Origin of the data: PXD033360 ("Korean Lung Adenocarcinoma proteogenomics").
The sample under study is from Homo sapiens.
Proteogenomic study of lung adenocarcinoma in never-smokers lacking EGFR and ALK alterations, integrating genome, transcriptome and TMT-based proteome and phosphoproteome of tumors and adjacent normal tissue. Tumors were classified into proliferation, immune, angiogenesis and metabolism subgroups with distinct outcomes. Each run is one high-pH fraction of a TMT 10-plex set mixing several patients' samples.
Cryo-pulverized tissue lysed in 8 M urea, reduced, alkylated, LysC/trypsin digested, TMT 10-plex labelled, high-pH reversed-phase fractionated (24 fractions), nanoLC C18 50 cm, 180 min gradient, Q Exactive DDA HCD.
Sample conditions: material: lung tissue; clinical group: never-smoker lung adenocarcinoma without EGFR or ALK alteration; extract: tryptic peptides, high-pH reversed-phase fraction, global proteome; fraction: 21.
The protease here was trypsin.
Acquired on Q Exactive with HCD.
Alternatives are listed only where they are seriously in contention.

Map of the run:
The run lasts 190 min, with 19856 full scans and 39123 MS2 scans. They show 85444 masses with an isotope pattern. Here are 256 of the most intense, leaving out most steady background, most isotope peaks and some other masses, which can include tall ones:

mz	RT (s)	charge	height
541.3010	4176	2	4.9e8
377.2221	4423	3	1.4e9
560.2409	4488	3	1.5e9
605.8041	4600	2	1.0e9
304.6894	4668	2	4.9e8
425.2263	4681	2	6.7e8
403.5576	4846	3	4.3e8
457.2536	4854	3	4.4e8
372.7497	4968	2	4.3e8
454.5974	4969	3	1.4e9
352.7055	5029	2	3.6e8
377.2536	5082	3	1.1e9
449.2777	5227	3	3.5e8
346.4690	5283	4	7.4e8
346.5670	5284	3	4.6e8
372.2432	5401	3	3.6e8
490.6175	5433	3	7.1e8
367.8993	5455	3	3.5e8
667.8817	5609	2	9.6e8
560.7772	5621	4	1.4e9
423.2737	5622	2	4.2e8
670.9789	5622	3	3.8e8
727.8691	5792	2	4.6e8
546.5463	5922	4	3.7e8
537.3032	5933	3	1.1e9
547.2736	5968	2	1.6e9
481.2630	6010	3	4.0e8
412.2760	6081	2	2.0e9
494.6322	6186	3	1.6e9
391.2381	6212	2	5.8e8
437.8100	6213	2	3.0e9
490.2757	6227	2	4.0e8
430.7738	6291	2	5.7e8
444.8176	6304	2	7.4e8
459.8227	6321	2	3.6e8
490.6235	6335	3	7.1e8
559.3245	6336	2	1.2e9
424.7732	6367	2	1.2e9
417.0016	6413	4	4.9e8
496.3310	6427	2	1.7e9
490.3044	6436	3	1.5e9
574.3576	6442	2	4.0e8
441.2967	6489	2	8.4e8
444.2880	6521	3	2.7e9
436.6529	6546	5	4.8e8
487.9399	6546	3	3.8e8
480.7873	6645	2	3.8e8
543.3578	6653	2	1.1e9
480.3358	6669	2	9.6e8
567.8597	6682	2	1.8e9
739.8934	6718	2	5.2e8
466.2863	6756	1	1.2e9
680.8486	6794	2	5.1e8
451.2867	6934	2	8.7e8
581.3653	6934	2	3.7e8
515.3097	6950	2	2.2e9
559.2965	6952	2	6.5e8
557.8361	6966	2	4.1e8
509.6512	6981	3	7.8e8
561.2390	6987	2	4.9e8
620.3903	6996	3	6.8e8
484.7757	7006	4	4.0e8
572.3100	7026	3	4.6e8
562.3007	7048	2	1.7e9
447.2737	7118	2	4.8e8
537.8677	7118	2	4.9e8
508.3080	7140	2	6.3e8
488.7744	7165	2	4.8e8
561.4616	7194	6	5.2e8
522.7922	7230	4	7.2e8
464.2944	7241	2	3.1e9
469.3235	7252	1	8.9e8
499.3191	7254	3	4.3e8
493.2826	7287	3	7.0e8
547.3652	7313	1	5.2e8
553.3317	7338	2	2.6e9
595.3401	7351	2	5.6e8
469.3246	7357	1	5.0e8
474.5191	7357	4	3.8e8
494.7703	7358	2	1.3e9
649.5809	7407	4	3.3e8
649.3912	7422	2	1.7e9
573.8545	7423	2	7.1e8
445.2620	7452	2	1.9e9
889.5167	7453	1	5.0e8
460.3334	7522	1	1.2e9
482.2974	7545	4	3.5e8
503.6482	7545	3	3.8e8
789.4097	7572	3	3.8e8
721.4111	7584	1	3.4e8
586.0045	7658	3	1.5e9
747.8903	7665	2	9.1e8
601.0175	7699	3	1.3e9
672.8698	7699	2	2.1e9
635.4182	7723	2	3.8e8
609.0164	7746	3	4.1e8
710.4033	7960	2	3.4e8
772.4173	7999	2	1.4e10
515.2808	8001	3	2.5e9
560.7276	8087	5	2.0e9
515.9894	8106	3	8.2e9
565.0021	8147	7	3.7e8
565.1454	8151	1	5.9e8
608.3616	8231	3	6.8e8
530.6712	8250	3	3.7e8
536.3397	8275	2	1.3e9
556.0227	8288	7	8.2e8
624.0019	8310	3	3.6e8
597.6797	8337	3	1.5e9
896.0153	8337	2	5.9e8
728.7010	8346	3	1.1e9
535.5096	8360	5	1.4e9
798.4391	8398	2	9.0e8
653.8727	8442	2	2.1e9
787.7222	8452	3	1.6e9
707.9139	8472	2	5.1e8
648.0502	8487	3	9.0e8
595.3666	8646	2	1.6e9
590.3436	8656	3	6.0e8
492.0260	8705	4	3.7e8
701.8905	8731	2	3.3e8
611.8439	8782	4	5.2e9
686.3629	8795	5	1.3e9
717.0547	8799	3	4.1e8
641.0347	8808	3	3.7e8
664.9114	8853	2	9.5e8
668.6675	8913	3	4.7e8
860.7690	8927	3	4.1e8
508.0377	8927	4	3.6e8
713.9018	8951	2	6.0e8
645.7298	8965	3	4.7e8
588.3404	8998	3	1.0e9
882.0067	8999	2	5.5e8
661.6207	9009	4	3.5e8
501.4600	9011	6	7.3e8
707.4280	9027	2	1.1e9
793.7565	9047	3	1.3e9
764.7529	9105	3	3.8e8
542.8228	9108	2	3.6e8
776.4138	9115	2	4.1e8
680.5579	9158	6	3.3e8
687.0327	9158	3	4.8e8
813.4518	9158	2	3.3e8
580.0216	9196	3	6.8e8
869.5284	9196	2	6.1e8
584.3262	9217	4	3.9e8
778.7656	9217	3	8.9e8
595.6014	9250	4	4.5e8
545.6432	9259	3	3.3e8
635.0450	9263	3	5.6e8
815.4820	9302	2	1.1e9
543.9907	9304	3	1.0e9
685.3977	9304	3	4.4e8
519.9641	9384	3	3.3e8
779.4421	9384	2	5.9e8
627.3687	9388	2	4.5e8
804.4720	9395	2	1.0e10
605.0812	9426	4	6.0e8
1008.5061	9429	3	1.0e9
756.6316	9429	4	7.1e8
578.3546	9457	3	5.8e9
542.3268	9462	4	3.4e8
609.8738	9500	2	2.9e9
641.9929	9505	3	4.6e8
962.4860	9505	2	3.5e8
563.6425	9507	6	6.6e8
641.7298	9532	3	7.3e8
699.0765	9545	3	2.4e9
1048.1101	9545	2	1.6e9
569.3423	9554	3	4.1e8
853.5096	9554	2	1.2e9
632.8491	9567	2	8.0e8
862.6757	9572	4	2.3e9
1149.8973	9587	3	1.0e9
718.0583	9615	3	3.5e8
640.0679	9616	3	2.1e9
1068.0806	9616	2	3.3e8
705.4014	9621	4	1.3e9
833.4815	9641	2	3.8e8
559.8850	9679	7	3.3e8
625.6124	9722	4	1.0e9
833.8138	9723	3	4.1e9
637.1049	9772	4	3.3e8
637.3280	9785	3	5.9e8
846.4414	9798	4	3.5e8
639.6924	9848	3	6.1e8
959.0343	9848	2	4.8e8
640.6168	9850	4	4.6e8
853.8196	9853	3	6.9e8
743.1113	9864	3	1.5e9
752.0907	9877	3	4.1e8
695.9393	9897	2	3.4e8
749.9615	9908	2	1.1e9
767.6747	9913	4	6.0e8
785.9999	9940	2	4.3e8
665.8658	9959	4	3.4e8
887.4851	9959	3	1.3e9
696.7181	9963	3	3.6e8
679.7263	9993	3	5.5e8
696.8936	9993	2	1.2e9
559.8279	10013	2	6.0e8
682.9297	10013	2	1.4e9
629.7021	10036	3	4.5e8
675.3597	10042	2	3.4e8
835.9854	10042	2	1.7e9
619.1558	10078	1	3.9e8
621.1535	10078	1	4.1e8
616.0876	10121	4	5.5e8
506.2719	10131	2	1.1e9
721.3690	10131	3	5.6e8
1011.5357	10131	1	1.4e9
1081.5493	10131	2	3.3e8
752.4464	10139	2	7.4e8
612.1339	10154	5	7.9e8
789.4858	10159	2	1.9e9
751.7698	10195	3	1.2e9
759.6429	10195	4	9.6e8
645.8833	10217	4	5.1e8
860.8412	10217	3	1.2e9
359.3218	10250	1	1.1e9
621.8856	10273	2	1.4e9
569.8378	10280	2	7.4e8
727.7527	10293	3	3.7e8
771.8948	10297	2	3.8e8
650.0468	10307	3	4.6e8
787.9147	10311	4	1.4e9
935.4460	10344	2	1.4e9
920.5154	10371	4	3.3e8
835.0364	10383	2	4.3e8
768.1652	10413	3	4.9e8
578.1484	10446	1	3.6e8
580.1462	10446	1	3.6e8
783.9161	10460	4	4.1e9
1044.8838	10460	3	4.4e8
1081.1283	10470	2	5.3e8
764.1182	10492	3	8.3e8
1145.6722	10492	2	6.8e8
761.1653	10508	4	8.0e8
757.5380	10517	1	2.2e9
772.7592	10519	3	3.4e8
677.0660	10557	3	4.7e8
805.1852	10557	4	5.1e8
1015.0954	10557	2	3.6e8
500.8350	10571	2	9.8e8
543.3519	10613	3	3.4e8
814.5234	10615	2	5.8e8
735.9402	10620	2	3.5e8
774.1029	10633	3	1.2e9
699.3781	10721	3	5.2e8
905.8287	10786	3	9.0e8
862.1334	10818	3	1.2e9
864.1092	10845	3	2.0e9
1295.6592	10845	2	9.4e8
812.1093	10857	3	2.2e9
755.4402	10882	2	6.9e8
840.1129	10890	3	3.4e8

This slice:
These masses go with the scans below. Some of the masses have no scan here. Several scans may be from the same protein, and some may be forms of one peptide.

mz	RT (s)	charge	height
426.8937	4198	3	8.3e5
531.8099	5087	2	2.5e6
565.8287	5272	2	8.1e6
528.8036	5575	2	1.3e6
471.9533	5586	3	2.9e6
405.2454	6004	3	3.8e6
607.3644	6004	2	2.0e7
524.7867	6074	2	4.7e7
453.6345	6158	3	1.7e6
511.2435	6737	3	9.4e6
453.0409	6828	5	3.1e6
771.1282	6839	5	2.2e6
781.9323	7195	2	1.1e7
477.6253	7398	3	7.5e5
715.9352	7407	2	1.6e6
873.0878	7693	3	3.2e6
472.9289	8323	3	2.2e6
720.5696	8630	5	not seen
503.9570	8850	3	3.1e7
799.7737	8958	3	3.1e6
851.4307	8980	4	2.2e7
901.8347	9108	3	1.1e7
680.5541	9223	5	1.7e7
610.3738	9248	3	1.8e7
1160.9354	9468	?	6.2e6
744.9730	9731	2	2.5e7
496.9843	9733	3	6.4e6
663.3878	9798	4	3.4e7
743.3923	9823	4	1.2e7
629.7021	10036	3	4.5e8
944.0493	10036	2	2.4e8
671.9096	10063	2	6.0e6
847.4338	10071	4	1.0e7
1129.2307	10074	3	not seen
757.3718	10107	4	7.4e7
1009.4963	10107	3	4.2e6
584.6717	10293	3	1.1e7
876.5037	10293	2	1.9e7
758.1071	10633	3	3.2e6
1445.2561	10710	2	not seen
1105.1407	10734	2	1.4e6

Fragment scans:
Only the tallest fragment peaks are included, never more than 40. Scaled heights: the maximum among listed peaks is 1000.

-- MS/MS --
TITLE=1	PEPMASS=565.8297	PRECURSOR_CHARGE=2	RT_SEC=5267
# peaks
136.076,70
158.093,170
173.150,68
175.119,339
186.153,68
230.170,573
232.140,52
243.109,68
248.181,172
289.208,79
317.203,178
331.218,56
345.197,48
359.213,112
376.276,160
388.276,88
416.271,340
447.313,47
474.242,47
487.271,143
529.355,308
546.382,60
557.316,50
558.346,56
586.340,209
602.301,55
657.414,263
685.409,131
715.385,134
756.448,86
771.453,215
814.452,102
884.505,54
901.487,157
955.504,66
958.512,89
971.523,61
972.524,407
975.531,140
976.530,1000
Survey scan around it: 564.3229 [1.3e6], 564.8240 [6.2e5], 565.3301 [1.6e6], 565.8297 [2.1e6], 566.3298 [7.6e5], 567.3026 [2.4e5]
Ranked matches: {"(+229.16)-SVLQNQGR": "firm"}
Protein: Delta-1-pyrroline-5-carboxylate synthase (ALDH18A1, P54886)
Fragment matches: y1-NH3 158.093; y1 175.119; cleaved tag 230.170; y2 232.140; a1 289.208; b1 317.203; a2 388.276; b2 416.271; y4 474.242; b3 529.355; parent-NH3++ 557.316; y5 602.301; b4 657.414; y6 715.385; b5 771.453; y7 814.452

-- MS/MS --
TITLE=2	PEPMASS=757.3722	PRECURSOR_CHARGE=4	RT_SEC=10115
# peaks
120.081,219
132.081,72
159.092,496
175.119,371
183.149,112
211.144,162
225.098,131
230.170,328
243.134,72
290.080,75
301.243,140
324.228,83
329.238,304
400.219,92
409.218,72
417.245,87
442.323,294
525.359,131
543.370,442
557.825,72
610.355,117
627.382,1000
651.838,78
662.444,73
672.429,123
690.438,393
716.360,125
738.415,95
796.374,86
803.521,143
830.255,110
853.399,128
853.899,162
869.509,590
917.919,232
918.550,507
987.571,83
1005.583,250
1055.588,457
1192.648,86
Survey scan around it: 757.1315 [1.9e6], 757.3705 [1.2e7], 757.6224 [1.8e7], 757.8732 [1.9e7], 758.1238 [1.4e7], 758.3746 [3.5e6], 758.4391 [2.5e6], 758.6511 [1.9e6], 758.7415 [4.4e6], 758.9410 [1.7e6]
Ranked matches: {"(+229.16)-VLTFLDSHC(+57.02)EC(+57.02)NEHWLEPLLER": "firm"}
Protein: Polypeptide N-acetylgalactosaminyltransferase 2 (GALNT2, Q10471)
Fragment matches: immonium F 120.081; immonium W 159.092; y1 175.119; int(PL-CO) 183.149; int(PL) 211.144; int(SH) 225.098; cleaved tag 230.170; int(LE) 243.134; int(C(+57.02)E) 290.080; a1 301.243; int(PLL) 324.228; b1 329.238; y3-NH3 400.219; y3 417.245; b2 442.323; b3-H2O 525.359; b3 543.370; y5-NH3 610.355; y5 627.382; b9++ 651.838; a4 662.444; b4-H2O 672.429; b4 690.438; b10++ 716.360; y6-H2O 738.415; b11++ 796.374; b5 803.521; b12++ 853.399; y13-H2O++ 853.899; y7 869.509; b13++ 917.919; b6 918.550; b7-H2O 987.571; b7 1005.583; y8 1055.588; y9 1192.648

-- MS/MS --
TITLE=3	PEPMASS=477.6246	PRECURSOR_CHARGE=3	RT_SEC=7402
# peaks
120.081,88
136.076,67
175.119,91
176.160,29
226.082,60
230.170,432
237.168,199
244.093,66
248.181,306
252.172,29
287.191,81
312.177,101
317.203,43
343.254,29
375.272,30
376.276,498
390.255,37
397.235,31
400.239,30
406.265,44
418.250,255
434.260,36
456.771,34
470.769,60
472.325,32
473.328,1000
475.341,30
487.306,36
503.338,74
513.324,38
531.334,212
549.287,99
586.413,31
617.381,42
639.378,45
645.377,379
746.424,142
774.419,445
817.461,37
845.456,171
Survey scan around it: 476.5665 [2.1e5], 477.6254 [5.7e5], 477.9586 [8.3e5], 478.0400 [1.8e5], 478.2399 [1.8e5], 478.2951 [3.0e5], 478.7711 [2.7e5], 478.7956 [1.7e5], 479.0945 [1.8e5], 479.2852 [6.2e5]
Ranked matches: {"(+229.16)-STINEALPK(+229.16)": "firm"}
Protein: RalBP1-associated Eps domain-containing protein 2 (REPS2, Q8NFH8)
Fragment matches: int(NE-H2O) 226.082; cleaved tag 230.170; y2++ 237.168; int(NE) 244.093; b1 317.203; y1 376.276; a2 390.255; b2-H2O 400.239; b2 418.250; y2 473.328; a3 503.338; b3-H2O 513.324; b3 531.334; y3 586.413; a4 617.381; b4 645.377; a5 746.424; b5 774.419; a6 817.461; b6 845.456

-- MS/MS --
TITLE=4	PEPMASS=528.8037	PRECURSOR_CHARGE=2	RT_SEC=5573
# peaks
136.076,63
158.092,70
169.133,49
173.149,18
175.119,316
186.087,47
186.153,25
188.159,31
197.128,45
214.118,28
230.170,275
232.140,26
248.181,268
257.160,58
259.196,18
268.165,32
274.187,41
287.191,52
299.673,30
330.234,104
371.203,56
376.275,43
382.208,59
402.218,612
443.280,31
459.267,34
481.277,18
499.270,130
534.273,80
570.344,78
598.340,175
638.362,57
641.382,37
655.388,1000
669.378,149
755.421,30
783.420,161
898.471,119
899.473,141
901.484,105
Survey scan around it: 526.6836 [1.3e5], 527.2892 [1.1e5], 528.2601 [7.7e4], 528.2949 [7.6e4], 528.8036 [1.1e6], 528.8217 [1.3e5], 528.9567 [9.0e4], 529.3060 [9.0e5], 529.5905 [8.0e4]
Ranked matches: {"(+229.16)-GDPVANVR": "firm"}
Protein: Serine/threonine-protein phosphatase 2A 65 kDa regulatory subunit A alpha isoform (PPP2R1A, P30153)
Fragment matches: y1-NH3 158.092; int(PV-CO) 169.133; y1 175.119; int(AN) 186.087; int(PV) 197.128; int(NV) 214.118; cleaved tag 230.170; y2-NH3 257.160; a1 259.196; int(PVA) 268.165; y2 274.187; b1 287.191; y3-NH3 371.203; int(PVAN) 382.208; b2 402.218; y4 459.267; int(PVANV) 481.277; b3 499.270; a4 570.344; b4 598.340; y6-NH3 638.362; a5 641.382; y6 655.388; b5 669.378; a6 755.421; b6 783.420

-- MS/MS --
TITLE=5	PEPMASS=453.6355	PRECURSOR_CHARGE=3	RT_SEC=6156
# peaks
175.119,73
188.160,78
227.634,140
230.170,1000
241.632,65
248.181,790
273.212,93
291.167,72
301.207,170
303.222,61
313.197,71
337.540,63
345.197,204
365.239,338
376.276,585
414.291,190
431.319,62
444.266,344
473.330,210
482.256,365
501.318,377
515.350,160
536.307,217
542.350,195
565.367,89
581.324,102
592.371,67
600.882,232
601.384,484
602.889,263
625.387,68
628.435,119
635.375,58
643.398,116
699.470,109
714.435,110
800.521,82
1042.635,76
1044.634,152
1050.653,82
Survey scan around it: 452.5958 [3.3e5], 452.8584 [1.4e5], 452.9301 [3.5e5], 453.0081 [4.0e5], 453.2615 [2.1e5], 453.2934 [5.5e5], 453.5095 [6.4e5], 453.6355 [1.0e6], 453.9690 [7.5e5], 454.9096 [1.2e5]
Ranked matches: {"(+229.16)-AIQTAIRK(+229.16)": "firm"}
Protein: RalBP1-associated Eps domain-containing protein 2 (REPS2, Q8NFH8)
Fragment matches: cleaved tag 230.170; a1 273.212; b1 301.207; y1 376.276; b2 414.291; y2-NH3 515.350; b3 542.350; b4-H2O 625.387; y3-NH3 628.435; b4 643.398; y4-NH3 699.470; b5 714.435; y5-NH3 800.521

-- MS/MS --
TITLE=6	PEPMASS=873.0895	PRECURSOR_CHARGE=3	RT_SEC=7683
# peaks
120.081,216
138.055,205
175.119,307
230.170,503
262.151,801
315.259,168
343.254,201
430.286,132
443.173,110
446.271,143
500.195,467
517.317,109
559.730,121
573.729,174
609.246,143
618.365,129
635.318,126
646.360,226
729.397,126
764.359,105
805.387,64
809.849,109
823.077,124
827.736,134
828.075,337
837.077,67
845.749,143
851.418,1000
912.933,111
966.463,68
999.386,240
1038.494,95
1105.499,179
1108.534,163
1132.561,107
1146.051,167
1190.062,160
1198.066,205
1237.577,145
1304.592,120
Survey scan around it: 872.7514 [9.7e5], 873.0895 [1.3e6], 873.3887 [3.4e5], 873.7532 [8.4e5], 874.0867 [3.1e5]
Ranked matches: {"(+229.16)-LSSEM(+15.99)NTSTVNSAREELMESR via the M+1 peak": "good"}
Protein: Lamin-B1 (LMNB1, P20700)
Fragment matches: y1 175.119; cleaved tag 230.170; y2 262.151; a1 315.259; b1 343.254; b2 430.286; b3 517.317; a4 618.365; y5 635.318; b4 646.360; b5-CH4SO 729.397; y6 764.359; parent-CH4SO+++ 851.418; b9-CH4SO 1132.561; y11-NH3 1304.592

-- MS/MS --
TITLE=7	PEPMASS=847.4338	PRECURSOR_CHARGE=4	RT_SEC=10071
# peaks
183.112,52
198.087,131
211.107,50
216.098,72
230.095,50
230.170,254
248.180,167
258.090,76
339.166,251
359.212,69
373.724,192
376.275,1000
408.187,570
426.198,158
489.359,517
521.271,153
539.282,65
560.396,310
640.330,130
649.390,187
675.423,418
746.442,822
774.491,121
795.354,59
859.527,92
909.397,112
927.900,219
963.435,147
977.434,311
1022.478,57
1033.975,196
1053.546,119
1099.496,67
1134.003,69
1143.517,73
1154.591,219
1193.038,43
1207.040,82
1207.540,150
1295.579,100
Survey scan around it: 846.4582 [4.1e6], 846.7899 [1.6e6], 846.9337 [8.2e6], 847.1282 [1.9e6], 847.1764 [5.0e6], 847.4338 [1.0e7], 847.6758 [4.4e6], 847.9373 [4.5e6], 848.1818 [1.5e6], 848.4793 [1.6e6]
Ranked matches: {"(+229.16)-EFC(+57.02)ENLSADC(+57.02)RENVIMSQILPC(+57.02)IK(+229.16) via the M+2 peak": "good"}
Protein: Serine/threonine-protein phosphatase 2A 65 kDa regulatory subunit A alpha isoform (PPP2R1A, P30153)
Fragment matches: int(SQ-H2O) 198.087; int(SQ) 216.098; int(PC(+57.02)-CO) 230.095; cleaved tag 230.170; int(PC(+57.02)) 258.090; b1 359.212; y4++ 373.724; y1 376.275; y2 489.359; y3 649.390; y4 746.442; b4 795.354; y5 859.527; b5 909.397; b13++ 927.900; b14++ 977.434; b6 1022.478; b15++ 1033.975; b16++ 1099.496; b17-H2O++ 1134.003; b18++ 1207.040; b18++ M+1 1207.540; b9 1295.579

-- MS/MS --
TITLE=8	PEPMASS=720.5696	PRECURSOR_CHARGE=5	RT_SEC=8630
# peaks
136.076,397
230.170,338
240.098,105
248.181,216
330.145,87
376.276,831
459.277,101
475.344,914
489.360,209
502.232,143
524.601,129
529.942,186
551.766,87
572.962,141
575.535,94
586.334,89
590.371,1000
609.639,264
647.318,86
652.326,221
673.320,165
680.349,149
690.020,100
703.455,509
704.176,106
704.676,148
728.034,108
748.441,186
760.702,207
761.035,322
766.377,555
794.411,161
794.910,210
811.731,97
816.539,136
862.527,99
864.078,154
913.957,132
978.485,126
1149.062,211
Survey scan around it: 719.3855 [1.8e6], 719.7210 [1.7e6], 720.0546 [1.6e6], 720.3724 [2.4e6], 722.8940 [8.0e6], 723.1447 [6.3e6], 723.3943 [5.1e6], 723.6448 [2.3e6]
Ranked matches: {"(+229.16)-EREMAEIRDQM(+15.99)QQQLNDYEQLLDVK(+229.16) via the M+2 peak": "fair", "(+229.16)-EREM(+15.99)AEIRDQMQQQLNDYEQLLDVK(+229.16) via the M+2 peak": "speculative"}
The doubt is over which residue is modified.
Protein: Lamin-B1 (LMNB1, P20700)
Fragment matches (best match): immonium Y 136.076; cleaved tag 230.170; y1 376.276; y2 475.344; y3 590.371; b9++ 680.349; y4 703.455; y5 816.539

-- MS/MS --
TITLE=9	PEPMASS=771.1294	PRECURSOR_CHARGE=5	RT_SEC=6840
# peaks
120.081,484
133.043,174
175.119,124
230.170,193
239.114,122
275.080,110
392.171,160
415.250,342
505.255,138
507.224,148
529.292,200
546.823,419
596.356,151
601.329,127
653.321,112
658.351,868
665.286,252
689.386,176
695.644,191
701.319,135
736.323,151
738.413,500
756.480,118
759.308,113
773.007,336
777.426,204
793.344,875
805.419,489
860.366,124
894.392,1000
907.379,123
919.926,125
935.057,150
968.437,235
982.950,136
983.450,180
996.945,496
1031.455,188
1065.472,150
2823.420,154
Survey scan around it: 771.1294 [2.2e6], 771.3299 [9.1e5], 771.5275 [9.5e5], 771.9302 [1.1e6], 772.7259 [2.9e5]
Ranked matches: {"(+229.16)-GQWGFPSC(+57.02)RPC(+57.02)VC(+57.02)NGHADEC(+57.02)NTHTGAC(+57.02)LGC(+57.02)R via the M+1 peak": "good"}
Protein: Laminin subunit beta-2 (LAMB2, P55268)
Fragment matches: immonium F 120.081; immonium C(cam) 133.043; y1 175.119; cleaved tag 230.170; int(TH) 239.114; int(C(+57.02)N) 275.080; y3 392.171; b2 415.250; y4 505.255; y9-H2O++ 507.224; b3 601.329; b9++ 653.321; b4 658.351; y5 665.286; y6 736.323; y13-H2O++ 759.308; a5 777.426; y7 793.344; b5 805.419; y8 894.392; b14++ 968.437; b15++ 996.945; y9 1031.455; b16++ 1065.472

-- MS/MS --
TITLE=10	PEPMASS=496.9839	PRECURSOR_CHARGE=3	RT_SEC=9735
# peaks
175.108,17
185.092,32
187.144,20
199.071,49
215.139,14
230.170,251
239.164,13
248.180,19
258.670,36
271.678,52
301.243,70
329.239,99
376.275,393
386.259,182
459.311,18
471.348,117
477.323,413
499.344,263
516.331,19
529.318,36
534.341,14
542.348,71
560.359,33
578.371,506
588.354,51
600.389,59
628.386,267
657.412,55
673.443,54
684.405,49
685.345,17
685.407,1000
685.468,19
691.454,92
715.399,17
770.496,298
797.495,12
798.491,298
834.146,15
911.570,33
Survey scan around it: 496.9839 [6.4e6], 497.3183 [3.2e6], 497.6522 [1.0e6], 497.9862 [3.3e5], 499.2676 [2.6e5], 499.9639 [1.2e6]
Ranked matches: {"(+229.16)-VGLEGLLTTK(+229.16)": "firm"}
Protein: Delta-1-pyrroline-5-carboxylate synthase (ALDH18A1, P54886)
Fragment matches: int(LT-CO) 187.144; int(LT) 215.139; cleaved tag 230.170; y2++ 239.164; a1 301.243; b1 329.239; y1 376.275; b2 386.259; y2-H2O 459.311; a3 471.348; y2 477.323; b3 499.344; y3-H2O 560.359; y3 578.371; a4 600.389; b4 628.386; a5 657.412; y4-H2O 673.443; b5 685.407; y4 691.454; a6 770.496; b6 798.491; b7 911.570

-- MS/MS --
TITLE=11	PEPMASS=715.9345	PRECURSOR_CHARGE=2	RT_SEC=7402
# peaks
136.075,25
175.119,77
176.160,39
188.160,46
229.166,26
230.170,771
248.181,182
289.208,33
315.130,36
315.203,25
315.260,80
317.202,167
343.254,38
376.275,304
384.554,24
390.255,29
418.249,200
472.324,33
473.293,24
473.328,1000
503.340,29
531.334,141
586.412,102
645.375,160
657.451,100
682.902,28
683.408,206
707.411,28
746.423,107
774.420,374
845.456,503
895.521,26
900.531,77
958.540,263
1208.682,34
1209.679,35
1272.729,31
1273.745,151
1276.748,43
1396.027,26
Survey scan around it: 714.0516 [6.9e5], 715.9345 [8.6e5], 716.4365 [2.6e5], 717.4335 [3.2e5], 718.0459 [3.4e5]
Same neutral mass as scan 3, at another charge and at about the same time. Shared peaks include scan 3's b2, b3, b4, b5, b6, y1, y2 and y3.
Ranked matches: {"(+229.16)-STINEALPK(+229.16)": "firm"}
Protein: RalBP1-associated Eps domain-containing protein 2 (REPS2, Q8NFH8)
Fragment matches: cleaved tag 230.170; a1 289.208; int(NEA) 315.130; b1 317.202; y1 376.275; a2 390.255; b2 418.249; y2 473.328; a3 503.340; b3 531.334; y3 586.412; b4 645.375; y4 657.451; a5 746.423; b5 774.420; b6 845.456; y6 900.531; b7 958.540

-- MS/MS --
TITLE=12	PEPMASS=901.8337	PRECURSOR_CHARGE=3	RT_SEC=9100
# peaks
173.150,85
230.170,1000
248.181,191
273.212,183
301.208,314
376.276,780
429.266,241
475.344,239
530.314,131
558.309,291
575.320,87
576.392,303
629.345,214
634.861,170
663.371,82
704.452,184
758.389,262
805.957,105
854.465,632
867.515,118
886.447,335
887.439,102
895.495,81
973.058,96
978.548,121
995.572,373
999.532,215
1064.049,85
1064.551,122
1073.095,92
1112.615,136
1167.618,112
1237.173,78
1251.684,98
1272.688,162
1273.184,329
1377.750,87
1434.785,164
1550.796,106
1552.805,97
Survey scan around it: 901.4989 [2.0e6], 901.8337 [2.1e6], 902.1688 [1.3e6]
Ranked matches: {"(+229.16)-AQEAEQLLRGPLGDQYQTVK(+229.16) via the M+1 peak": "firm"}
Protein: Laminin subunit beta-2 (LAMB2, P55268)
Fragment matches: cleaved tag 230.170; a1 273.212; b1 301.208; y1 376.276; b2 429.266; y2 475.344; a3 530.314; b3 558.309; y3 576.392; b4 629.345; b9++ 634.861; b10++ 663.371; y4 704.452; b5 758.389; b14++ 854.465; y5 867.515; b6 886.447; parent-H2O+++ 895.495; y15++ 973.058; y6-NH3 978.548; y6 995.572; b7 999.532; b17++ 1064.049; b17++ M+1 1064.551; y17++ 1073.095; b8 1112.615; y8 1167.618; b9-NH3 1251.684; y10 1377.750; y11 1434.785

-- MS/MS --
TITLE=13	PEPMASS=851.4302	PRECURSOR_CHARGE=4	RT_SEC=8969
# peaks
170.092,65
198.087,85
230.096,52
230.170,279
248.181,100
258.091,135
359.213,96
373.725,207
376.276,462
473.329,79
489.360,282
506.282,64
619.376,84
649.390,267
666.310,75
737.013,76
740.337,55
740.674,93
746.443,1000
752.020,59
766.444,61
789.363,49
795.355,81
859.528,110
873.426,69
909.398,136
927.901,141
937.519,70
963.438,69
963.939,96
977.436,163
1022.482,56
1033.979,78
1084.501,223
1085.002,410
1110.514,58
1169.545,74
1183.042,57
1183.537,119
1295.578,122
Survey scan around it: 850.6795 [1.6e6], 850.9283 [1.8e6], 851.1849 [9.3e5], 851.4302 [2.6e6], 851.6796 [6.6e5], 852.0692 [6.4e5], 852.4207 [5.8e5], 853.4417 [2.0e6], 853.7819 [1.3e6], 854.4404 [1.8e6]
Ranked matches: {"(+229.16)-EFC(+57.02)ENLSADC(+57.02)RENVIM(+15.99)SQILPC(+57.02)IK(+229.16) via the M+2 peak": "firm"}
Protein: Serine/threonine-protein phosphatase 2A 65 kDa regulatory subunit A alpha isoform (PPP2R1A, P30153)
Fragment matches: int(PC(+57.02)-CO) 230.096; cleaved tag 230.170; int(PC(+57.02)) 258.091; b1 359.213; y4++ 373.725; y1 376.276; y2 489.360; b2 506.282; y3 649.390; b3 666.310; y4 746.443; b4 795.355; y5 859.528; b5 909.398; b13++ 927.901; b14++ 977.436; b6 1022.482; b15++ 1033.979; b9 1295.578

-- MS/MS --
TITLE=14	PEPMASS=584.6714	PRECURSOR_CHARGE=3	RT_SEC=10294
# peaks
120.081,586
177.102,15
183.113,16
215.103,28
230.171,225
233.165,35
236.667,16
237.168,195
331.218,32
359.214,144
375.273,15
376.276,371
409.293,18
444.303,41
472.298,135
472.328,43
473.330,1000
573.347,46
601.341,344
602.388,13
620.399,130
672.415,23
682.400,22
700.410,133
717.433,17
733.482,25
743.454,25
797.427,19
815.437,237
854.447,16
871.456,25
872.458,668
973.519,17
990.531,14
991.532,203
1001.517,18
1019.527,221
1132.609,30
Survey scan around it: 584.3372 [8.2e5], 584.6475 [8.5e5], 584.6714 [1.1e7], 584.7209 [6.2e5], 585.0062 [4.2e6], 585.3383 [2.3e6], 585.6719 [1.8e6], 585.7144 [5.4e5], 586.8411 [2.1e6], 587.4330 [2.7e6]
Ranked matches: {"(+229.16)-EIEVDGFLFPK(+229.16)": "firm"}
Protein: Sterol 26-hydroxylase, mitochondrial (CYP27A1, Q02318)
Fragment matches: immonium F 120.081; int(VD) 215.103; cleaved tag 230.171; y2++ 237.168; a1 331.218; b1 359.214; y1 376.276; a2 444.303; b2 472.298; y2 473.330; a3 573.347; b3 601.341; y3-H2O 602.388; y3 620.399; a4 672.415; b4-H2O 682.400; b4 700.410; y4 733.482; b5-H2O 797.427; b5 815.437; b6-H2O 854.447; b6 872.458; a7 991.532; b7-H2O 1001.517; b7 1019.527; b8 1132.609

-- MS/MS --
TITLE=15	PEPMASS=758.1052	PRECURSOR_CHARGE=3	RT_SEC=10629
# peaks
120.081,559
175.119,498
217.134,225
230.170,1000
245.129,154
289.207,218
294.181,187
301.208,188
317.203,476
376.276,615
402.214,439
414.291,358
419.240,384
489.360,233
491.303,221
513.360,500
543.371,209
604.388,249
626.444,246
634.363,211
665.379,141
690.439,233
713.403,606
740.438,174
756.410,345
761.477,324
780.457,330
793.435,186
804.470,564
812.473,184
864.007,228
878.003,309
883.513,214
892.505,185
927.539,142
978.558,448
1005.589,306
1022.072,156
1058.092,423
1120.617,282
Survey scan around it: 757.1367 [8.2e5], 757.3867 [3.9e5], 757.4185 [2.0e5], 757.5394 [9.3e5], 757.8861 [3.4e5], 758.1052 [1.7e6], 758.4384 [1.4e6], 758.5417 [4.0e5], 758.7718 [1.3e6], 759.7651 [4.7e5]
Ranked matches: {"(+229.16)-SPLGEVAIRDIVQFVPFR": "firm"}
Protein: Copine-3 (CPNE3, O75131)
Fragment matches: immonium F 120.081; y1 175.119; int(PF-CO) 217.134; cleaved tag 230.170; int(PF) 245.129; a1 289.207; b1 317.203; y3-NH3 402.214; y3 419.240; b10++ 634.363; y5 665.379; b5 713.403; b12++ 740.438; y13++ 780.457; y6 793.435; b13++ 804.470; b6 812.473; b14++ 878.003; b7 883.513; y7 892.505; b15++ 927.539; y17++ 978.558; y8 1005.589; y9 1120.617

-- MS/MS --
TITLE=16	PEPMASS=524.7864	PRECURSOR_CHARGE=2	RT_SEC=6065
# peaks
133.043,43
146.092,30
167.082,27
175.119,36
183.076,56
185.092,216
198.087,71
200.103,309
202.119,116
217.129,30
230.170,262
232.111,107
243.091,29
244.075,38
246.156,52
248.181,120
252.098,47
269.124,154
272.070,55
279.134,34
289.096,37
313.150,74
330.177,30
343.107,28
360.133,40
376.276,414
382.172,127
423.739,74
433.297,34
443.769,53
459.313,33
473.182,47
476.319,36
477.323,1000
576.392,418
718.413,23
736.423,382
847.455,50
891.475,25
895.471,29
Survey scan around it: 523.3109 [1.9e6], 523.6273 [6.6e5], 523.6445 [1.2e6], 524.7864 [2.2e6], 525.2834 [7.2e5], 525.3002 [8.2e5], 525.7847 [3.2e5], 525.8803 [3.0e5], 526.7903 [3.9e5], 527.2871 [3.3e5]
Ranked matches: {"(+42.01)-AAQC(+57.02)VTK(+229.16)": "firm"}
Protein: Copine-3 (CPNE3, O75131)
Fragment matches: immonium C(cam) 133.043; b2-H2O 167.082; b2 185.092; int(AQ) 200.103; cleaved tag 230.170; int(QC(+57.02)) 289.096; b3 313.150; int(AQC(+57.02)) 360.133; y1 376.276; y5-H2O++ 423.739; y2-H2O 459.313; b4 473.182; y2 477.323; y3 576.392; y4-H2O 718.413; y4 736.423; y5-NH3 847.455

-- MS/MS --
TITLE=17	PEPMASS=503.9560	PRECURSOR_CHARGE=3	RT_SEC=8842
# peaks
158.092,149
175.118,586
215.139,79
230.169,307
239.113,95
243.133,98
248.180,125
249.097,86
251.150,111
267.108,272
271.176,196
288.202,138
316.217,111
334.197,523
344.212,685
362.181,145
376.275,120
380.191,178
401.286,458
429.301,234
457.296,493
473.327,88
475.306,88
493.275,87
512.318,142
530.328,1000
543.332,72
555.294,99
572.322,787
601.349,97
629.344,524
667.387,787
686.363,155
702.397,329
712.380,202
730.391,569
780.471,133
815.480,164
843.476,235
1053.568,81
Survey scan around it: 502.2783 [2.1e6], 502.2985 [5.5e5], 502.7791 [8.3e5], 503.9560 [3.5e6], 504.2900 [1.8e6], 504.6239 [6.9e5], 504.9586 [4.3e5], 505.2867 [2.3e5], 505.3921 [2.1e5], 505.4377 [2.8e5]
Ranked matches: {"(+229.16)-NLN(+0.98)GTLHELLR": "firm"}
Protein: Delta-1-pyrroline-5-carboxylate synthase (ALDH18A1, P54886)
Fragment matches: y1-NH3 158.092; y1 175.118; int(TL) 215.139; cleaved tag 230.169; int(HE-CO) 239.113; int(EL) 243.133; int(HE-H2O) 249.097; int(LH) 251.150; int(HE) 267.108; y2-NH3 271.176; y2 288.202; a1 316.217; y5++ 334.197; b1 344.212; int(LHE-H2O) 362.181; int(LHE) 380.191; y3 401.286; a2 429.301; b2 457.296; int(LHEL) 493.275; y4-H2O 512.318; y4 530.328; b8++ 555.294; b3 572.322; a4 601.349; b4 629.344; y5 667.387; a5 702.397; b5-H2O 712.380; b5 730.391; y6 780.471; a6 815.480; b6 843.476; y9 1053.568

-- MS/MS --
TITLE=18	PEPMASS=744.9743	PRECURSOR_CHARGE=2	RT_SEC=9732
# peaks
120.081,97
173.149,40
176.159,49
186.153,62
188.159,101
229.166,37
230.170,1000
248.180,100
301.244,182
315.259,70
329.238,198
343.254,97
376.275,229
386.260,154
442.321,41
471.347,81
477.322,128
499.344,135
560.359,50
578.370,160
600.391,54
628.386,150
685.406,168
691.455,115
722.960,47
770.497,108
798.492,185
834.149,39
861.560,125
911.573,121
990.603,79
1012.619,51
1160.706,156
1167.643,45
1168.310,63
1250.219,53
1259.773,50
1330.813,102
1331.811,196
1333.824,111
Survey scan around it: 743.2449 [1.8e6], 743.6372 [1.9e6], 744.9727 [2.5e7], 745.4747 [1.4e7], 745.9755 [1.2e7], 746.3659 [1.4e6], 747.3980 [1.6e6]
The same neutral mass as scan 10, at another charge and at about the same time. The peaks in common include that scan's b4, b5, b6, b7, y1, y2, y3 and y4.
Ranked matches: {"(+229.16)-VGLEGLLTTK(+229.16)": "firm"}
Protein: Delta-1-pyrroline-5-carboxylate synthase (ALDH18A1, P54886)
Fragment matches: cleaved tag 230.170; a1 301.244; b1 329.238; y1 376.275; b2 386.260; a3 471.347; y2 477.322; b3 499.344; y3-H2O 560.359; y3 578.370; a4 600.391; b4 628.386; b5 685.406; y4 691.455; a6 770.497; b6 798.492; y6 861.560; b7 911.573; y7 990.603; b8 1012.619; y9 1160.706

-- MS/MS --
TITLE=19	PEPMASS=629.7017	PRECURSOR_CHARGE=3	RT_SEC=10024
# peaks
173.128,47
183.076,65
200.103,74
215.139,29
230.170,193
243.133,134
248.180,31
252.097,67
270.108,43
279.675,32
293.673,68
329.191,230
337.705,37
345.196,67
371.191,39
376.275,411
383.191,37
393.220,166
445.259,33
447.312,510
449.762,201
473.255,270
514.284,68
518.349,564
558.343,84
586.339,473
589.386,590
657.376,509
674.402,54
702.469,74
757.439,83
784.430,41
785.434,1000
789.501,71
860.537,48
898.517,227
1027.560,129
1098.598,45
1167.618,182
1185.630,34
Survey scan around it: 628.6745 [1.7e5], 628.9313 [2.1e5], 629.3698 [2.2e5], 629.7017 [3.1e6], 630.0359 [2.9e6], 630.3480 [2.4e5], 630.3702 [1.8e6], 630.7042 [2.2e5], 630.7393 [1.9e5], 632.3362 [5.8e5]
Ranked matches: {"(+229.16)-DQIAQLEASLAAAK(+229.16)": "firm"}
Protein: Lamin-B1 (LMNB1, P20700)
Fragment matches: int(AQ) 200.103; int(LE-CO) 215.139; cleaved tag 230.170; int(LE) 243.133; b1 345.196; int(QLE) 371.191; y1 376.275; a2 445.259; y2 447.312; b2 473.255; y3 518.349; a3 558.343; b3 586.339; y4 589.386; b4 657.376; y5 702.469; a5 757.439; b5 785.434; y6 789.501; y7 860.537; b6 898.517; b7 1027.560; b8 1098.598; b9-H2O 1167.618; b9 1185.630

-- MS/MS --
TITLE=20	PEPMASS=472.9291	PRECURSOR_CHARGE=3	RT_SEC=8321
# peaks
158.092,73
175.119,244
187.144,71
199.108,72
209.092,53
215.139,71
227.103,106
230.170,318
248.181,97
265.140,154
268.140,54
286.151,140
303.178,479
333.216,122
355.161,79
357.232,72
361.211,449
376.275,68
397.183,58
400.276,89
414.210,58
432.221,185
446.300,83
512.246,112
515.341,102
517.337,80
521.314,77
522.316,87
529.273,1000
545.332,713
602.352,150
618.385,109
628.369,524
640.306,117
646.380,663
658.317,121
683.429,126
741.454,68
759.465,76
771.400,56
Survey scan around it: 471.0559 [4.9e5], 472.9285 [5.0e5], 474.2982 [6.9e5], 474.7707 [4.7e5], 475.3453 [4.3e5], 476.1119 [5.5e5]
Ranked matches: {"(+229.16)-MLATLEPEQR": "firm"}
Protein: Delta-1-pyrroline-5-carboxylate synthase (ALDH18A1, P54886)
Fragment matches: y1-NH3 158.092; y1 175.119; int(TL-CO) 187.144; int(EP-CO) 199.108; int(EP-H2O) 209.092; int(TL) 215.139; int(EP) 227.103; cleaved tag 230.170; y4++ 265.140; y2-NH3 286.151; y2 303.178; a1 333.216; int(PEQ) 355.161; b1 361.211; y3-H2O 414.210; y3 432.221; a2 446.300; y4-NH3 512.246; a3 517.337; y4 529.273; b3 545.332; a4 618.385; b4-H2O 628.369; y5-H2O 640.306; b4 646.380; y5 658.317; b5-H2O 741.454; b5 759.465; y6 771.400

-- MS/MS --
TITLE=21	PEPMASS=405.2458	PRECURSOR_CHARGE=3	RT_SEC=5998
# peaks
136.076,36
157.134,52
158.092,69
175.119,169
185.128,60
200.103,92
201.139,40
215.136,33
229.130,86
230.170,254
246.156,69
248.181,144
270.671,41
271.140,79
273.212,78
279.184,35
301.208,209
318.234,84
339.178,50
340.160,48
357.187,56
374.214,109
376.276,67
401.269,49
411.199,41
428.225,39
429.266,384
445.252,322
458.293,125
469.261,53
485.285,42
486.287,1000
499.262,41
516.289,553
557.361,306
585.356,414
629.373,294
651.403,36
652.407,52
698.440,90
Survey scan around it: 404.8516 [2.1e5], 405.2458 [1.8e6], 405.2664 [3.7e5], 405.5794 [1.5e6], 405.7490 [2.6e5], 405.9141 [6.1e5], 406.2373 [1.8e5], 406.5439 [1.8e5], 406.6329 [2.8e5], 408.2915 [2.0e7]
Ranked matches: {"(+229.16)-AQGVLAAQAR": "firm"}
Protein: Laminin subunit beta-2 (LAMB2, P55268)
Fragment matches: int(LA-CO) 157.134; y1-NH3 158.092; y1 175.119; int(LA) 185.128; int(AQ) 200.103; y2-NH3 229.130; cleaved tag 230.170; y2 246.156; int(AAQ) 271.140; a1 273.212; b1 301.208; y3-NH3 357.187; y3 374.214; a2 401.269; y4-NH3 428.225; b2 429.266; y4 445.252; a3 458.293; b3-NH3 469.261; b3 486.287; y5-NH3 499.262; y5 516.289; a4 557.361; b4 585.356; y6 629.373; b5 698.440

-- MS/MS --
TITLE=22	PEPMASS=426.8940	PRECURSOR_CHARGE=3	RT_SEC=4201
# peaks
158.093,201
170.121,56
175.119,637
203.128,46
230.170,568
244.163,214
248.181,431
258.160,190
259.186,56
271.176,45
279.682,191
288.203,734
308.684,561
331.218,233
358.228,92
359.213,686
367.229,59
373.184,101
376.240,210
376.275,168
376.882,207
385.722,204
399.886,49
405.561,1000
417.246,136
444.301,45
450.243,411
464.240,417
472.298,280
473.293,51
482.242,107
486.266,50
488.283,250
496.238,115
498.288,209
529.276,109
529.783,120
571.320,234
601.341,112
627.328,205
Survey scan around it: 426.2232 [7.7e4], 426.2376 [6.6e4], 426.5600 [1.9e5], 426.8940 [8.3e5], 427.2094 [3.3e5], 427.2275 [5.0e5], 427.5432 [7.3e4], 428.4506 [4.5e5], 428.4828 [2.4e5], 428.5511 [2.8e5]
Ranked matches: {"(+229.16)-EREM(+15.99)AEIR": "firm"}
Protein: Lamin-B1 (LMNB1, P20700)
Fragment matches: y1-NH3 158.093; y1 175.119; cleaved tag 230.170; b2++ 258.160; y2-NH3 271.176; y2 288.203; a1 331.218; b1 359.213; parent-CH4SO+++ 405.561; y3 417.246; y4 488.283; b6++ 496.238; b2-NH3 498.288; y5-CH4SO 571.320; b3-NH3 627.328

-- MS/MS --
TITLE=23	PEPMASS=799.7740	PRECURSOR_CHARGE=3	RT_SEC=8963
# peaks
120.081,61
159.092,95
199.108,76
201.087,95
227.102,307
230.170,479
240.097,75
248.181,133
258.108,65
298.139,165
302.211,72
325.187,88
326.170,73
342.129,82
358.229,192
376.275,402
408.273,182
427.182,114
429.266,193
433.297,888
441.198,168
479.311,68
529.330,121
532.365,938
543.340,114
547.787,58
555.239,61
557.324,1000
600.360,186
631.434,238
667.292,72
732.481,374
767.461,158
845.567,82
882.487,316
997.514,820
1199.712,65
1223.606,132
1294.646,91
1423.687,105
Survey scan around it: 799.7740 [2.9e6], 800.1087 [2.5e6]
Ranked matches: {"(+229.16)-QAQPLDDPEAEQLTVVGK(+229.16) via the M+1 peak": "firm"}
Protein: Serine/threonine-protein kinase/endoribonuclease IRE2 (ERN2, Q76MJ5)
Fragment matches: int(PE-CO) 199.108; int(EA) 201.087; int(PE) 227.102; cleaved tag 230.170; int(EQ-H2O) 240.097; int(EQ) 258.108; int(PEA) 298.139; int(PLD) 326.170; int(DPE) 342.129; b1 358.229; y1 376.275; int(PEAE) 427.182; b2 429.266; y2 433.297; int(PLDD) 441.198; a3 529.330; y3 532.365; int(PEAEQ) 555.239; b3 557.324; y4 631.434; int(PLDDPE) 667.292; y5 732.481; b5 767.461; y6 845.567; b6 882.487; b7 997.514; b9 1223.606; b10 1294.646; b11 1423.687

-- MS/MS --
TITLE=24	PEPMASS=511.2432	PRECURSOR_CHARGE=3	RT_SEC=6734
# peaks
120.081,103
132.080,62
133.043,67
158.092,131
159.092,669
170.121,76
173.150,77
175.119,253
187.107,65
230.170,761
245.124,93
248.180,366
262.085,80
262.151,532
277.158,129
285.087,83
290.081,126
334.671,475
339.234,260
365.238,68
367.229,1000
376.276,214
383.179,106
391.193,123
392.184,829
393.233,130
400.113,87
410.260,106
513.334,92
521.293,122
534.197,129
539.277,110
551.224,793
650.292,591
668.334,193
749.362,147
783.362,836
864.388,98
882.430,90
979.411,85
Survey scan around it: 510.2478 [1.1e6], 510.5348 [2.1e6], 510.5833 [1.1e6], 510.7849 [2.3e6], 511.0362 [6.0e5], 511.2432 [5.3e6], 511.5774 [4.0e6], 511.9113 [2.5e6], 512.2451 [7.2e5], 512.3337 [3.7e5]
Ranked matches: {"(+229.16)-HWDDVVC(+57.02)ESR": "firm"}
Protein: Laminin subunit beta-2 (LAMB2, P55268)
Fragment matches: immonium C(cam) 133.043; y1-NH3 158.092; immonium W 159.092; y1 175.119; cleaved tag 230.170; y2-NH3 245.124; int(C(+57.02)E-CO) 262.085; y2 262.151; b2++ 277.158; int(C(+57.02)E) 290.081; b3++ 334.671; a1 339.234; b1 367.229; b4-H2O++ 383.179; y3 391.193; b4++ 392.184; y4-NH3 534.197; y4 551.224; y5 650.292; b3 668.334; y6 749.362; b4 783.362; y7 864.388; b5 882.430; y8 979.411

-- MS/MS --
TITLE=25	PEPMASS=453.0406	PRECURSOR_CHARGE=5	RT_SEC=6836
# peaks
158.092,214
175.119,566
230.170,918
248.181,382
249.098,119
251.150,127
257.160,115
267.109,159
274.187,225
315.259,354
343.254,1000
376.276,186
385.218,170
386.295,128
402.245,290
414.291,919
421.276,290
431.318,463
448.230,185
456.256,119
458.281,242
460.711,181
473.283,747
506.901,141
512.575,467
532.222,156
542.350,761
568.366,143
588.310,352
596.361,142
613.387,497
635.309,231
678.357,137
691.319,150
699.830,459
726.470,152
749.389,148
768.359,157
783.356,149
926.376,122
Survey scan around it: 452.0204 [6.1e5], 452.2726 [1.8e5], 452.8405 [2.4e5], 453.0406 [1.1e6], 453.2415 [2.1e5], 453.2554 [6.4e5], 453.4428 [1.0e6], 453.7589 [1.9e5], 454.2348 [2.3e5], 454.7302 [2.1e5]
Ranked matches: {"(+229.16)-LAQALHEMREQHDAQVR": "firm"}
Protein: Lamin-B1 (LMNB1, P20700)
Fragment matches: y1-NH3 158.092; y1 175.119; cleaved tag 230.170; int(HE-H2O) 249.098; int(LH) 251.150; y2-NH3 257.160; int(HE) 267.109; y2 274.187; a1 315.259; b1 343.254; y3-NH3 385.218; a2 386.295; y3 402.245; b2 414.291; y4-NH3 456.256; y4 473.283; y12+++ 512.575; b3 542.350; y5 588.310; b4-NH3 596.361; b4 613.387; y10++ 635.309; y11-NH3++ 691.319; y11++ 699.830; b5 726.470; y12++ 768.359

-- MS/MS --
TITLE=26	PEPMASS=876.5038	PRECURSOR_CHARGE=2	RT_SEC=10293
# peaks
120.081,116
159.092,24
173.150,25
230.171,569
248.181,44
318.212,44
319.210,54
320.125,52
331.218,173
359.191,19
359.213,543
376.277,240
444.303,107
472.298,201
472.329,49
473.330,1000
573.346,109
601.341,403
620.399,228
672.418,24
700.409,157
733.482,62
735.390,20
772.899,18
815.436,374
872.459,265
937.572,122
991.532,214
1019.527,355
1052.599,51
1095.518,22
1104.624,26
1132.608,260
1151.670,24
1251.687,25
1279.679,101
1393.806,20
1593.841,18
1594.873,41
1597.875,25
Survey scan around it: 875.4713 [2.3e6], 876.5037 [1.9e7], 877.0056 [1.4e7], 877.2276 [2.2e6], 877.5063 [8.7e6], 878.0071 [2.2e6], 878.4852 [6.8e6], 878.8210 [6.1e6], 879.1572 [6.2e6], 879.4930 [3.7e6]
Same neutral mass as scan 14, at another charge and at about the same time. The peaks in common include that scan's b5, b6, b7, b8, y1, y2, y3 and y4.
Ranked matches: {"(+229.16)-EIEVDGFLFPK(+229.16)": "firm"}
Protein: Sterol 26-hydroxylase, mitochondrial (CYP27A1, Q02318)
Fragment matches: immonium F 120.081; cleaved tag 230.171; int(DGF) 320.125; a1 331.218; b1 359.213; y1 376.277; a2 444.303; b2 472.298; y2 473.330; a3 573.346; b3 601.341; y3 620.399; a4 672.418; b4 700.409; y4 733.482; b5 815.436; b6 872.459; y6 937.572; a7 991.532; b7 1019.527; y7 1052.599; a8 1104.624; b8 1132.608; y8 1151.670; a9 1251.687; b9 1279.679; y10 1393.806

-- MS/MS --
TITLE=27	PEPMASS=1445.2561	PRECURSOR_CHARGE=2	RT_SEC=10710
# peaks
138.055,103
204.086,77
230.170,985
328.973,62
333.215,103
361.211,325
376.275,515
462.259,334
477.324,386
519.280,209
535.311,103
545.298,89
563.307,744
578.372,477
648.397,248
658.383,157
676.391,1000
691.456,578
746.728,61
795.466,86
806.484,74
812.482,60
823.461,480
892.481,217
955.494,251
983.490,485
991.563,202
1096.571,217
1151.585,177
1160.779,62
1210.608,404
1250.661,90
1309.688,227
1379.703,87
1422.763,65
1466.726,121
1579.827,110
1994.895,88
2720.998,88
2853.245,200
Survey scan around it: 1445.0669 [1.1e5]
Ranked matches: {"(+229.16)-MTTLFC(+57.02)INVLSEVC(+57.02)GQDITTK(+229.16) via the M+1 peak": "firm"}
Protein: Serine/threonine-protein phosphatase 2A 65 kDa regulatory subunit A alpha isoform (PPP2R1A, P30153)
Fragment matches: cleaved tag 230.170; a1 333.215; b1 361.211; y1 376.275; b2 462.259; y2 477.324; a3 535.311; b3-H2O 545.298; b3 563.307; y3 578.372; a4 648.397; b4-H2O 658.383; b4 676.391; y4 691.456; a5 795.466; y5 806.484; b5 823.461; a6 955.494; b6 983.490; y7 991.563; b7 1096.571; y8 1151.585; b8 1210.608; y9 1250.661; b9 1309.688; y10 1379.703; b10 1422.763; y11 1466.726; y12 1579.827

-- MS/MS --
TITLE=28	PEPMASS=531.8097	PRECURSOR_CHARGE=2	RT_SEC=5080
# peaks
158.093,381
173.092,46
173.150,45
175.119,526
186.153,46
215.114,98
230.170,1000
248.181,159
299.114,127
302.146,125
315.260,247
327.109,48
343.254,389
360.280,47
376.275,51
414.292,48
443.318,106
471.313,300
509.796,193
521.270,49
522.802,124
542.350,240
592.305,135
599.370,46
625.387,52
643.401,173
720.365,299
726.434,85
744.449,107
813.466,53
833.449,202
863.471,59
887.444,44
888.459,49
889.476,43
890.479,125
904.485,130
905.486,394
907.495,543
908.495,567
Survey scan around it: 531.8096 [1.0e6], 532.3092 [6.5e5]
Ranked matches: {"(+229.16)-LQATTSGR": "firm"}
Protein: Matrix metalloproteinase-28 (MMP28, Q9H239)
Fragment matches: y1-NH3 158.093; int(AT) 173.092; y1 175.119; y2-NH3 215.114; cleaved tag 230.170; y3-NH3 302.146; a1 315.260; b1 343.254; a2 443.318; b2 471.313; y5 521.270; parent-H2O++ 522.802; b3 542.350; y6 592.305; b4-H2O 625.387; b4 643.401; y7 720.365; b5-H2O 726.434; b5 744.449; b6-H2O 813.466

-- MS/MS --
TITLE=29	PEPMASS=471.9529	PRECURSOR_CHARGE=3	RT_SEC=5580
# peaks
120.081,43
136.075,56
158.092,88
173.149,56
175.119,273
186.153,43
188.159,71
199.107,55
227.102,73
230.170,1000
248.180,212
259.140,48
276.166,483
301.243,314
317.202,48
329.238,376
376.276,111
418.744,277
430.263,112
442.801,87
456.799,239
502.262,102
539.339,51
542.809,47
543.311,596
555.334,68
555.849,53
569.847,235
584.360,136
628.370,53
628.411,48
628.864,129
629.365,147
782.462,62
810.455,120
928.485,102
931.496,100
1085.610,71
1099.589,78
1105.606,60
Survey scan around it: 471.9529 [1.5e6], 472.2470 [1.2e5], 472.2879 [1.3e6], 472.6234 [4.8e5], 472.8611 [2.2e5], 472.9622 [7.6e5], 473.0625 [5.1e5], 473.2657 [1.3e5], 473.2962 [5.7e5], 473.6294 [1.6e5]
Ranked matches: {"(+229.16)-VPEK(+229.16)PETR": "firm"}
Protein: Spliceosome associated factor 3, U4/U6 recycling protein (SART3, Q15020)
Fragment matches: y1-NH3 158.092; y1 175.119; int(PE-CO) 199.107; int(PE) 227.102; cleaved tag 230.170; y2-NH3 259.140; y2 276.166; a1 301.243; b1 329.238; y5++ 430.263; b4++ 456.799; y4 502.262; y7++ 543.311; b3 555.334; b6++ 569.847; int(PEK(+229.16)) 584.360; int(PEK(+229.16)PE) 810.455; y7 1085.610

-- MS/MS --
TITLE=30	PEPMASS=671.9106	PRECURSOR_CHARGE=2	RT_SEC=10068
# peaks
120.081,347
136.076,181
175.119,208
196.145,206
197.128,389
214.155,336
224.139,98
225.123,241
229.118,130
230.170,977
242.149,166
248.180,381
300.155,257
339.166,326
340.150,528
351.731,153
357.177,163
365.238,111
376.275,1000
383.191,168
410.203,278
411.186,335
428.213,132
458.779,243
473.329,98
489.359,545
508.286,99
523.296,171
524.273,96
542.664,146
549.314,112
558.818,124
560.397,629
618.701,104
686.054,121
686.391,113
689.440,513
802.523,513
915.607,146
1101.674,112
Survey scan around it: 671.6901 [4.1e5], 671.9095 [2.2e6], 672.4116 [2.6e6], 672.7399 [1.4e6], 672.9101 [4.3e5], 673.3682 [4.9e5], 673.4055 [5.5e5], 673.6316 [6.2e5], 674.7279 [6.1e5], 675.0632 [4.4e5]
Ranked matches: {"QLDALLEALK(+229.16)": "firm"}
Protein: Laminin subunit beta-2 (LAMB2, P55268)
Fragment matches: a2 214.155; b2-H2O 224.139; b2-NH3 225.123; int(LD) 229.118; cleaved tag 230.170; b2 242.149; int(LDA) 300.155; b3-H2O 339.166; b3-NH3 340.150; b3 357.177; y1 376.275; b4-H2O 410.203; b4-NH3 411.186; b4 428.213; y2 489.359; b5-NH3 524.273; y3 560.397; y4 689.440; y5 802.523; y6 915.607; y8 1101.674

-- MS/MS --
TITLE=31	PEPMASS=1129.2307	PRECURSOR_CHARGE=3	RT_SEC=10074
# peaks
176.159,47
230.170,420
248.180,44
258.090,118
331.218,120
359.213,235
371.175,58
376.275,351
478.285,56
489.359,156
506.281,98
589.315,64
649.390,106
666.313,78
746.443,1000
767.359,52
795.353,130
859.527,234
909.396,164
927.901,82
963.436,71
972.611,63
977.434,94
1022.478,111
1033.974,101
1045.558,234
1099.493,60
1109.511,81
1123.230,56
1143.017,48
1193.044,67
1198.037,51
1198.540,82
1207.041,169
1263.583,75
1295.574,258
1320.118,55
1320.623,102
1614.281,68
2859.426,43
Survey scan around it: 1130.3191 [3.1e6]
Ranked matches: {"(+229.16)-EFC(+57.02)ENLSADC(+57.02)RENVIMSQILPC(+57.02)IK(+229.16) via the M+1 peak": "firm"}
Protein: Serine/threonine-protein phosphatase 2A 65 kDa regulatory subunit A alpha isoform (PPP2R1A, P30153)
Fragment matches: cleaved tag 230.170; int(PC(+57.02)) 258.090; a1 331.218; b1 359.213; int(LPC(+57.02)) 371.175; y1 376.275; a2 478.285; y2 489.359; b2 506.281; y3 649.390; b3 666.313; y4 746.443; a4 767.359; b4 795.353; y5 859.527; b5 909.396; b13++ 927.901; y6 972.611; b14++ 977.434; b6 1022.478; b15++ 1033.974; y15++ 1045.558; b16++ 1099.493; b7 1109.511; parent-NH3+++ 1123.230; b17++ 1143.017; b18-H2O++ 1198.037; b18-H2O++ M+1 1198.540; b18++ 1207.041; b19++ 1263.583; b9 1295.574; b20++ 1320.118; b20++ M+1 1320.623

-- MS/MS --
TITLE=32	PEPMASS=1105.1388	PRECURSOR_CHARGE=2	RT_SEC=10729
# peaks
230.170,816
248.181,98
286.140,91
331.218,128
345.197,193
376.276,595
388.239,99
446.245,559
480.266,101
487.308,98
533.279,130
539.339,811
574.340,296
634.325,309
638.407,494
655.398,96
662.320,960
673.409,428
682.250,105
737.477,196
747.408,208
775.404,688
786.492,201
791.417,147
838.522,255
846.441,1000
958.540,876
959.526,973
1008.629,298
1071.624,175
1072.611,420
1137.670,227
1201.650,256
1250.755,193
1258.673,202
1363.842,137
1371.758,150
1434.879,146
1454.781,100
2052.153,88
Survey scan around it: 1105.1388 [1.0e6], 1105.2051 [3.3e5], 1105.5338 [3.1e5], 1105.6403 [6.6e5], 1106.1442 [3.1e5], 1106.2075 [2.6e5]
Ranked matches: {"(+229.16)-TDSEIALLEGLTVVYK(+229.16)": "firm"}
Protein: Coatomer subunit zeta-1 (COPZ1, P61923)
Fragment matches: cleaved tag 230.170; b1 331.218; y1 376.276; b2 446.245; b3 533.279; y2 539.339; a4 634.325; y3 638.407; b4 662.320; y4 737.477; a5 747.408; b5 775.404; y5 838.522; b6 846.441; b7 959.526; y7 1008.629; b8 1072.611; y8 1137.670; b9 1201.650; y9 1250.755; b10 1258.673; y10 1363.842; b11 1371.758; y11 1434.879

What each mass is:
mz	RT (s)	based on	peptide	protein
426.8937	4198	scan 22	(+229.16)-EREM(+15.99)AEIR	LMNB1
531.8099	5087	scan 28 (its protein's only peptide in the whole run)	(+229.16)-LQATTSGR	MMP28 (rests on one peptide)
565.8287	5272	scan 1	(+229.16)-SVLQNQGR	ALDH18A1
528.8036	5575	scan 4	(+229.16)-GDPVANVR	PPP2R1A
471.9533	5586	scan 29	(+229.16)-VPEK(+229.16)PETR	SART3
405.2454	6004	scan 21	(+229.16)-AQGVLAAQAR	LAMB2
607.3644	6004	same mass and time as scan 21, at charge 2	(+229.16)-AQGVLAAQAR	LAMB2
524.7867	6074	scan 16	(+42.01)-AAQC(+57.02)VTK(+229.16)	CPNE3
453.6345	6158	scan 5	(+229.16)-AIQTAIRK(+229.16)	REPS2
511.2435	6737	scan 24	(+229.16)-HWDDVVC(+57.02)ESR	LAMB2
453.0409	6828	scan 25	(+229.16)-LAQALHEMREQHDAQVR	LMNB1
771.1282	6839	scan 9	(+229.16)-GQWGFPSC(+57.02)RPC(+57.02)VC(+57.02)NGHADEC(+57.02)NTHTGAC(+57.02)LGC(+57.02)R via the M+1 peak	LAMB2
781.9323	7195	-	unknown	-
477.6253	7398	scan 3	(+229.16)-STINEALPK(+229.16)	REPS2
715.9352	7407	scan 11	(+229.16)-STINEALPK(+229.16)	REPS2
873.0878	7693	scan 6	(+229.16)-LSSEM(+15.99)NTSTVNSAREELMESR via the M+1 peak	LMNB1
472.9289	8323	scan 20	(+229.16)-MLATLEPEQR	ALDH18A1
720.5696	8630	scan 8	(+229.16)-EREMAEIRDQM(+15.99)QQQLNDYEQLLDVK(+229.16) via the M+2 peak (site uncertain)	LMNB1
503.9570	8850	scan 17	(+229.16)-NLN(+0.98)GTLHELLR	ALDH18A1
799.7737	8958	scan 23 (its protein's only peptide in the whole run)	(+229.16)-QAQPLDDPEAEQLTVVGK(+229.16) via the M+1 peak	ERN2 (rests on one peptide)
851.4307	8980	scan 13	(+229.16)-EFC(+57.02)ENLSADC(+57.02)RENVIM(+15.99)SQILPC(+57.02)IK(+229.16) via the M+2 peak	PPP2R1A
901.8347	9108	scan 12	(+229.16)-AQEAEQLLRGPLGDQYQTVK(+229.16) via the M+1 peak	LAMB2
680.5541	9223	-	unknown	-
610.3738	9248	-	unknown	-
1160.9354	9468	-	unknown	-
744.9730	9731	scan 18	(+229.16)-VGLEGLLTTK(+229.16)	ALDH18A1
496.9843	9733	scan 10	(+229.16)-VGLEGLLTTK(+229.16)	ALDH18A1
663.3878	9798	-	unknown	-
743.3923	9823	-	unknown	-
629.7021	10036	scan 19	(+229.16)-DQIAQLEASLAAAK(+229.16)	LMNB1
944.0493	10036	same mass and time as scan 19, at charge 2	(+229.16)-DQIAQLEASLAAAK(+229.16)	LMNB1
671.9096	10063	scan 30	QLDALLEALK(+229.16)	LAMB2
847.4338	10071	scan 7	(+229.16)-EFC(+57.02)ENLSADC(+57.02)RENVIMSQILPC(+57.02)IK(+229.16) via the M+2 peak	PPP2R1A
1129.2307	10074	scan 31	(+229.16)-EFC(+57.02)ENLSADC(+57.02)RENVIMSQILPC(+57.02)IK(+229.16) via the M+1 peak	PPP2R1A
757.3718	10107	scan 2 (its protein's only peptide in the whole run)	(+229.16)-VLTFLDSHC(+57.02)EC(+57.02)NEHWLEPLLER	GALNT2 (rests on one peptide)
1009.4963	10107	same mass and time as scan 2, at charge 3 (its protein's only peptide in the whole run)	(+229.16)-VLTFLDSHC(+57.02)EC(+57.02)NEHWLEPLLER	GALNT2 (rests on one peptide)
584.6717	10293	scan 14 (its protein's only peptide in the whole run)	(+229.16)-EIEVDGFLFPK(+229.16)	CYP27A1 (rests on one peptide)
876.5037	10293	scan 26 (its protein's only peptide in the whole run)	(+229.16)-EIEVDGFLFPK(+229.16)	CYP27A1 (rests on one peptide)
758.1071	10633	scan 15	(+229.16)-SPLGEVAIRDIVQFVPFR	CPNE3
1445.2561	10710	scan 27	(+229.16)-MTTLFC(+57.02)INVLSEVC(+57.02)GQDITTK(+229.16) via the M+1 peak	PPP2R1A
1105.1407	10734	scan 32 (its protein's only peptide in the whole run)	(+229.16)-TDSEIALLEGLTVVYK(+229.16)	COPZ1 (rests on one peptide)

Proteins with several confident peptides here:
- Scans 1, 10, 17, 18 and 20: 4 peptides of Delta-1-pyrroline-5-carboxylate synthase (ALDH18A1, P54886). These scans cover residues 103-110, 202-212, 376-385 and 752-761 of its 795 residues.
- Scans 3, 5 and 11: 2 peptides of RalBP1-associated Eps domain-containing protein 2 (REPS2, Q8NFH8). These scans cover residues 430-438 and 611-618 of its 660 residues.
- Scans 4, 7, 13, 27 and 31: 3 peptides of Serine/threonine-protein phosphatase 2A 65 kDa regulatory subunit A alpha isoform (PPP2R1A, P30153). These scans cover residues 308-331, 499-519 and 530-537 of its 589 residues.
- Scans 6, 8, 19, 22 and 25: 5 peptides of Lamin-B1 (LMNB1, P20700). These scans cover residues 168-181, 242-258, 277-297 and 343-367 of its 586 residues.
- Scans 9, 12, 21, 24 and 30: 5 peptides of Laminin subunit beta-2 (LAMB2, P55268). These scans cover residues 196-205, 867-897, 1662-1671, 1695-1714 and 1721-1730 of its 1798 residues.
- Scans 15 and 16: 2 peptides of Copine-3 (CPNE3, O75131). These scans cover residues 2-8 and 476-493 of its 537 residues.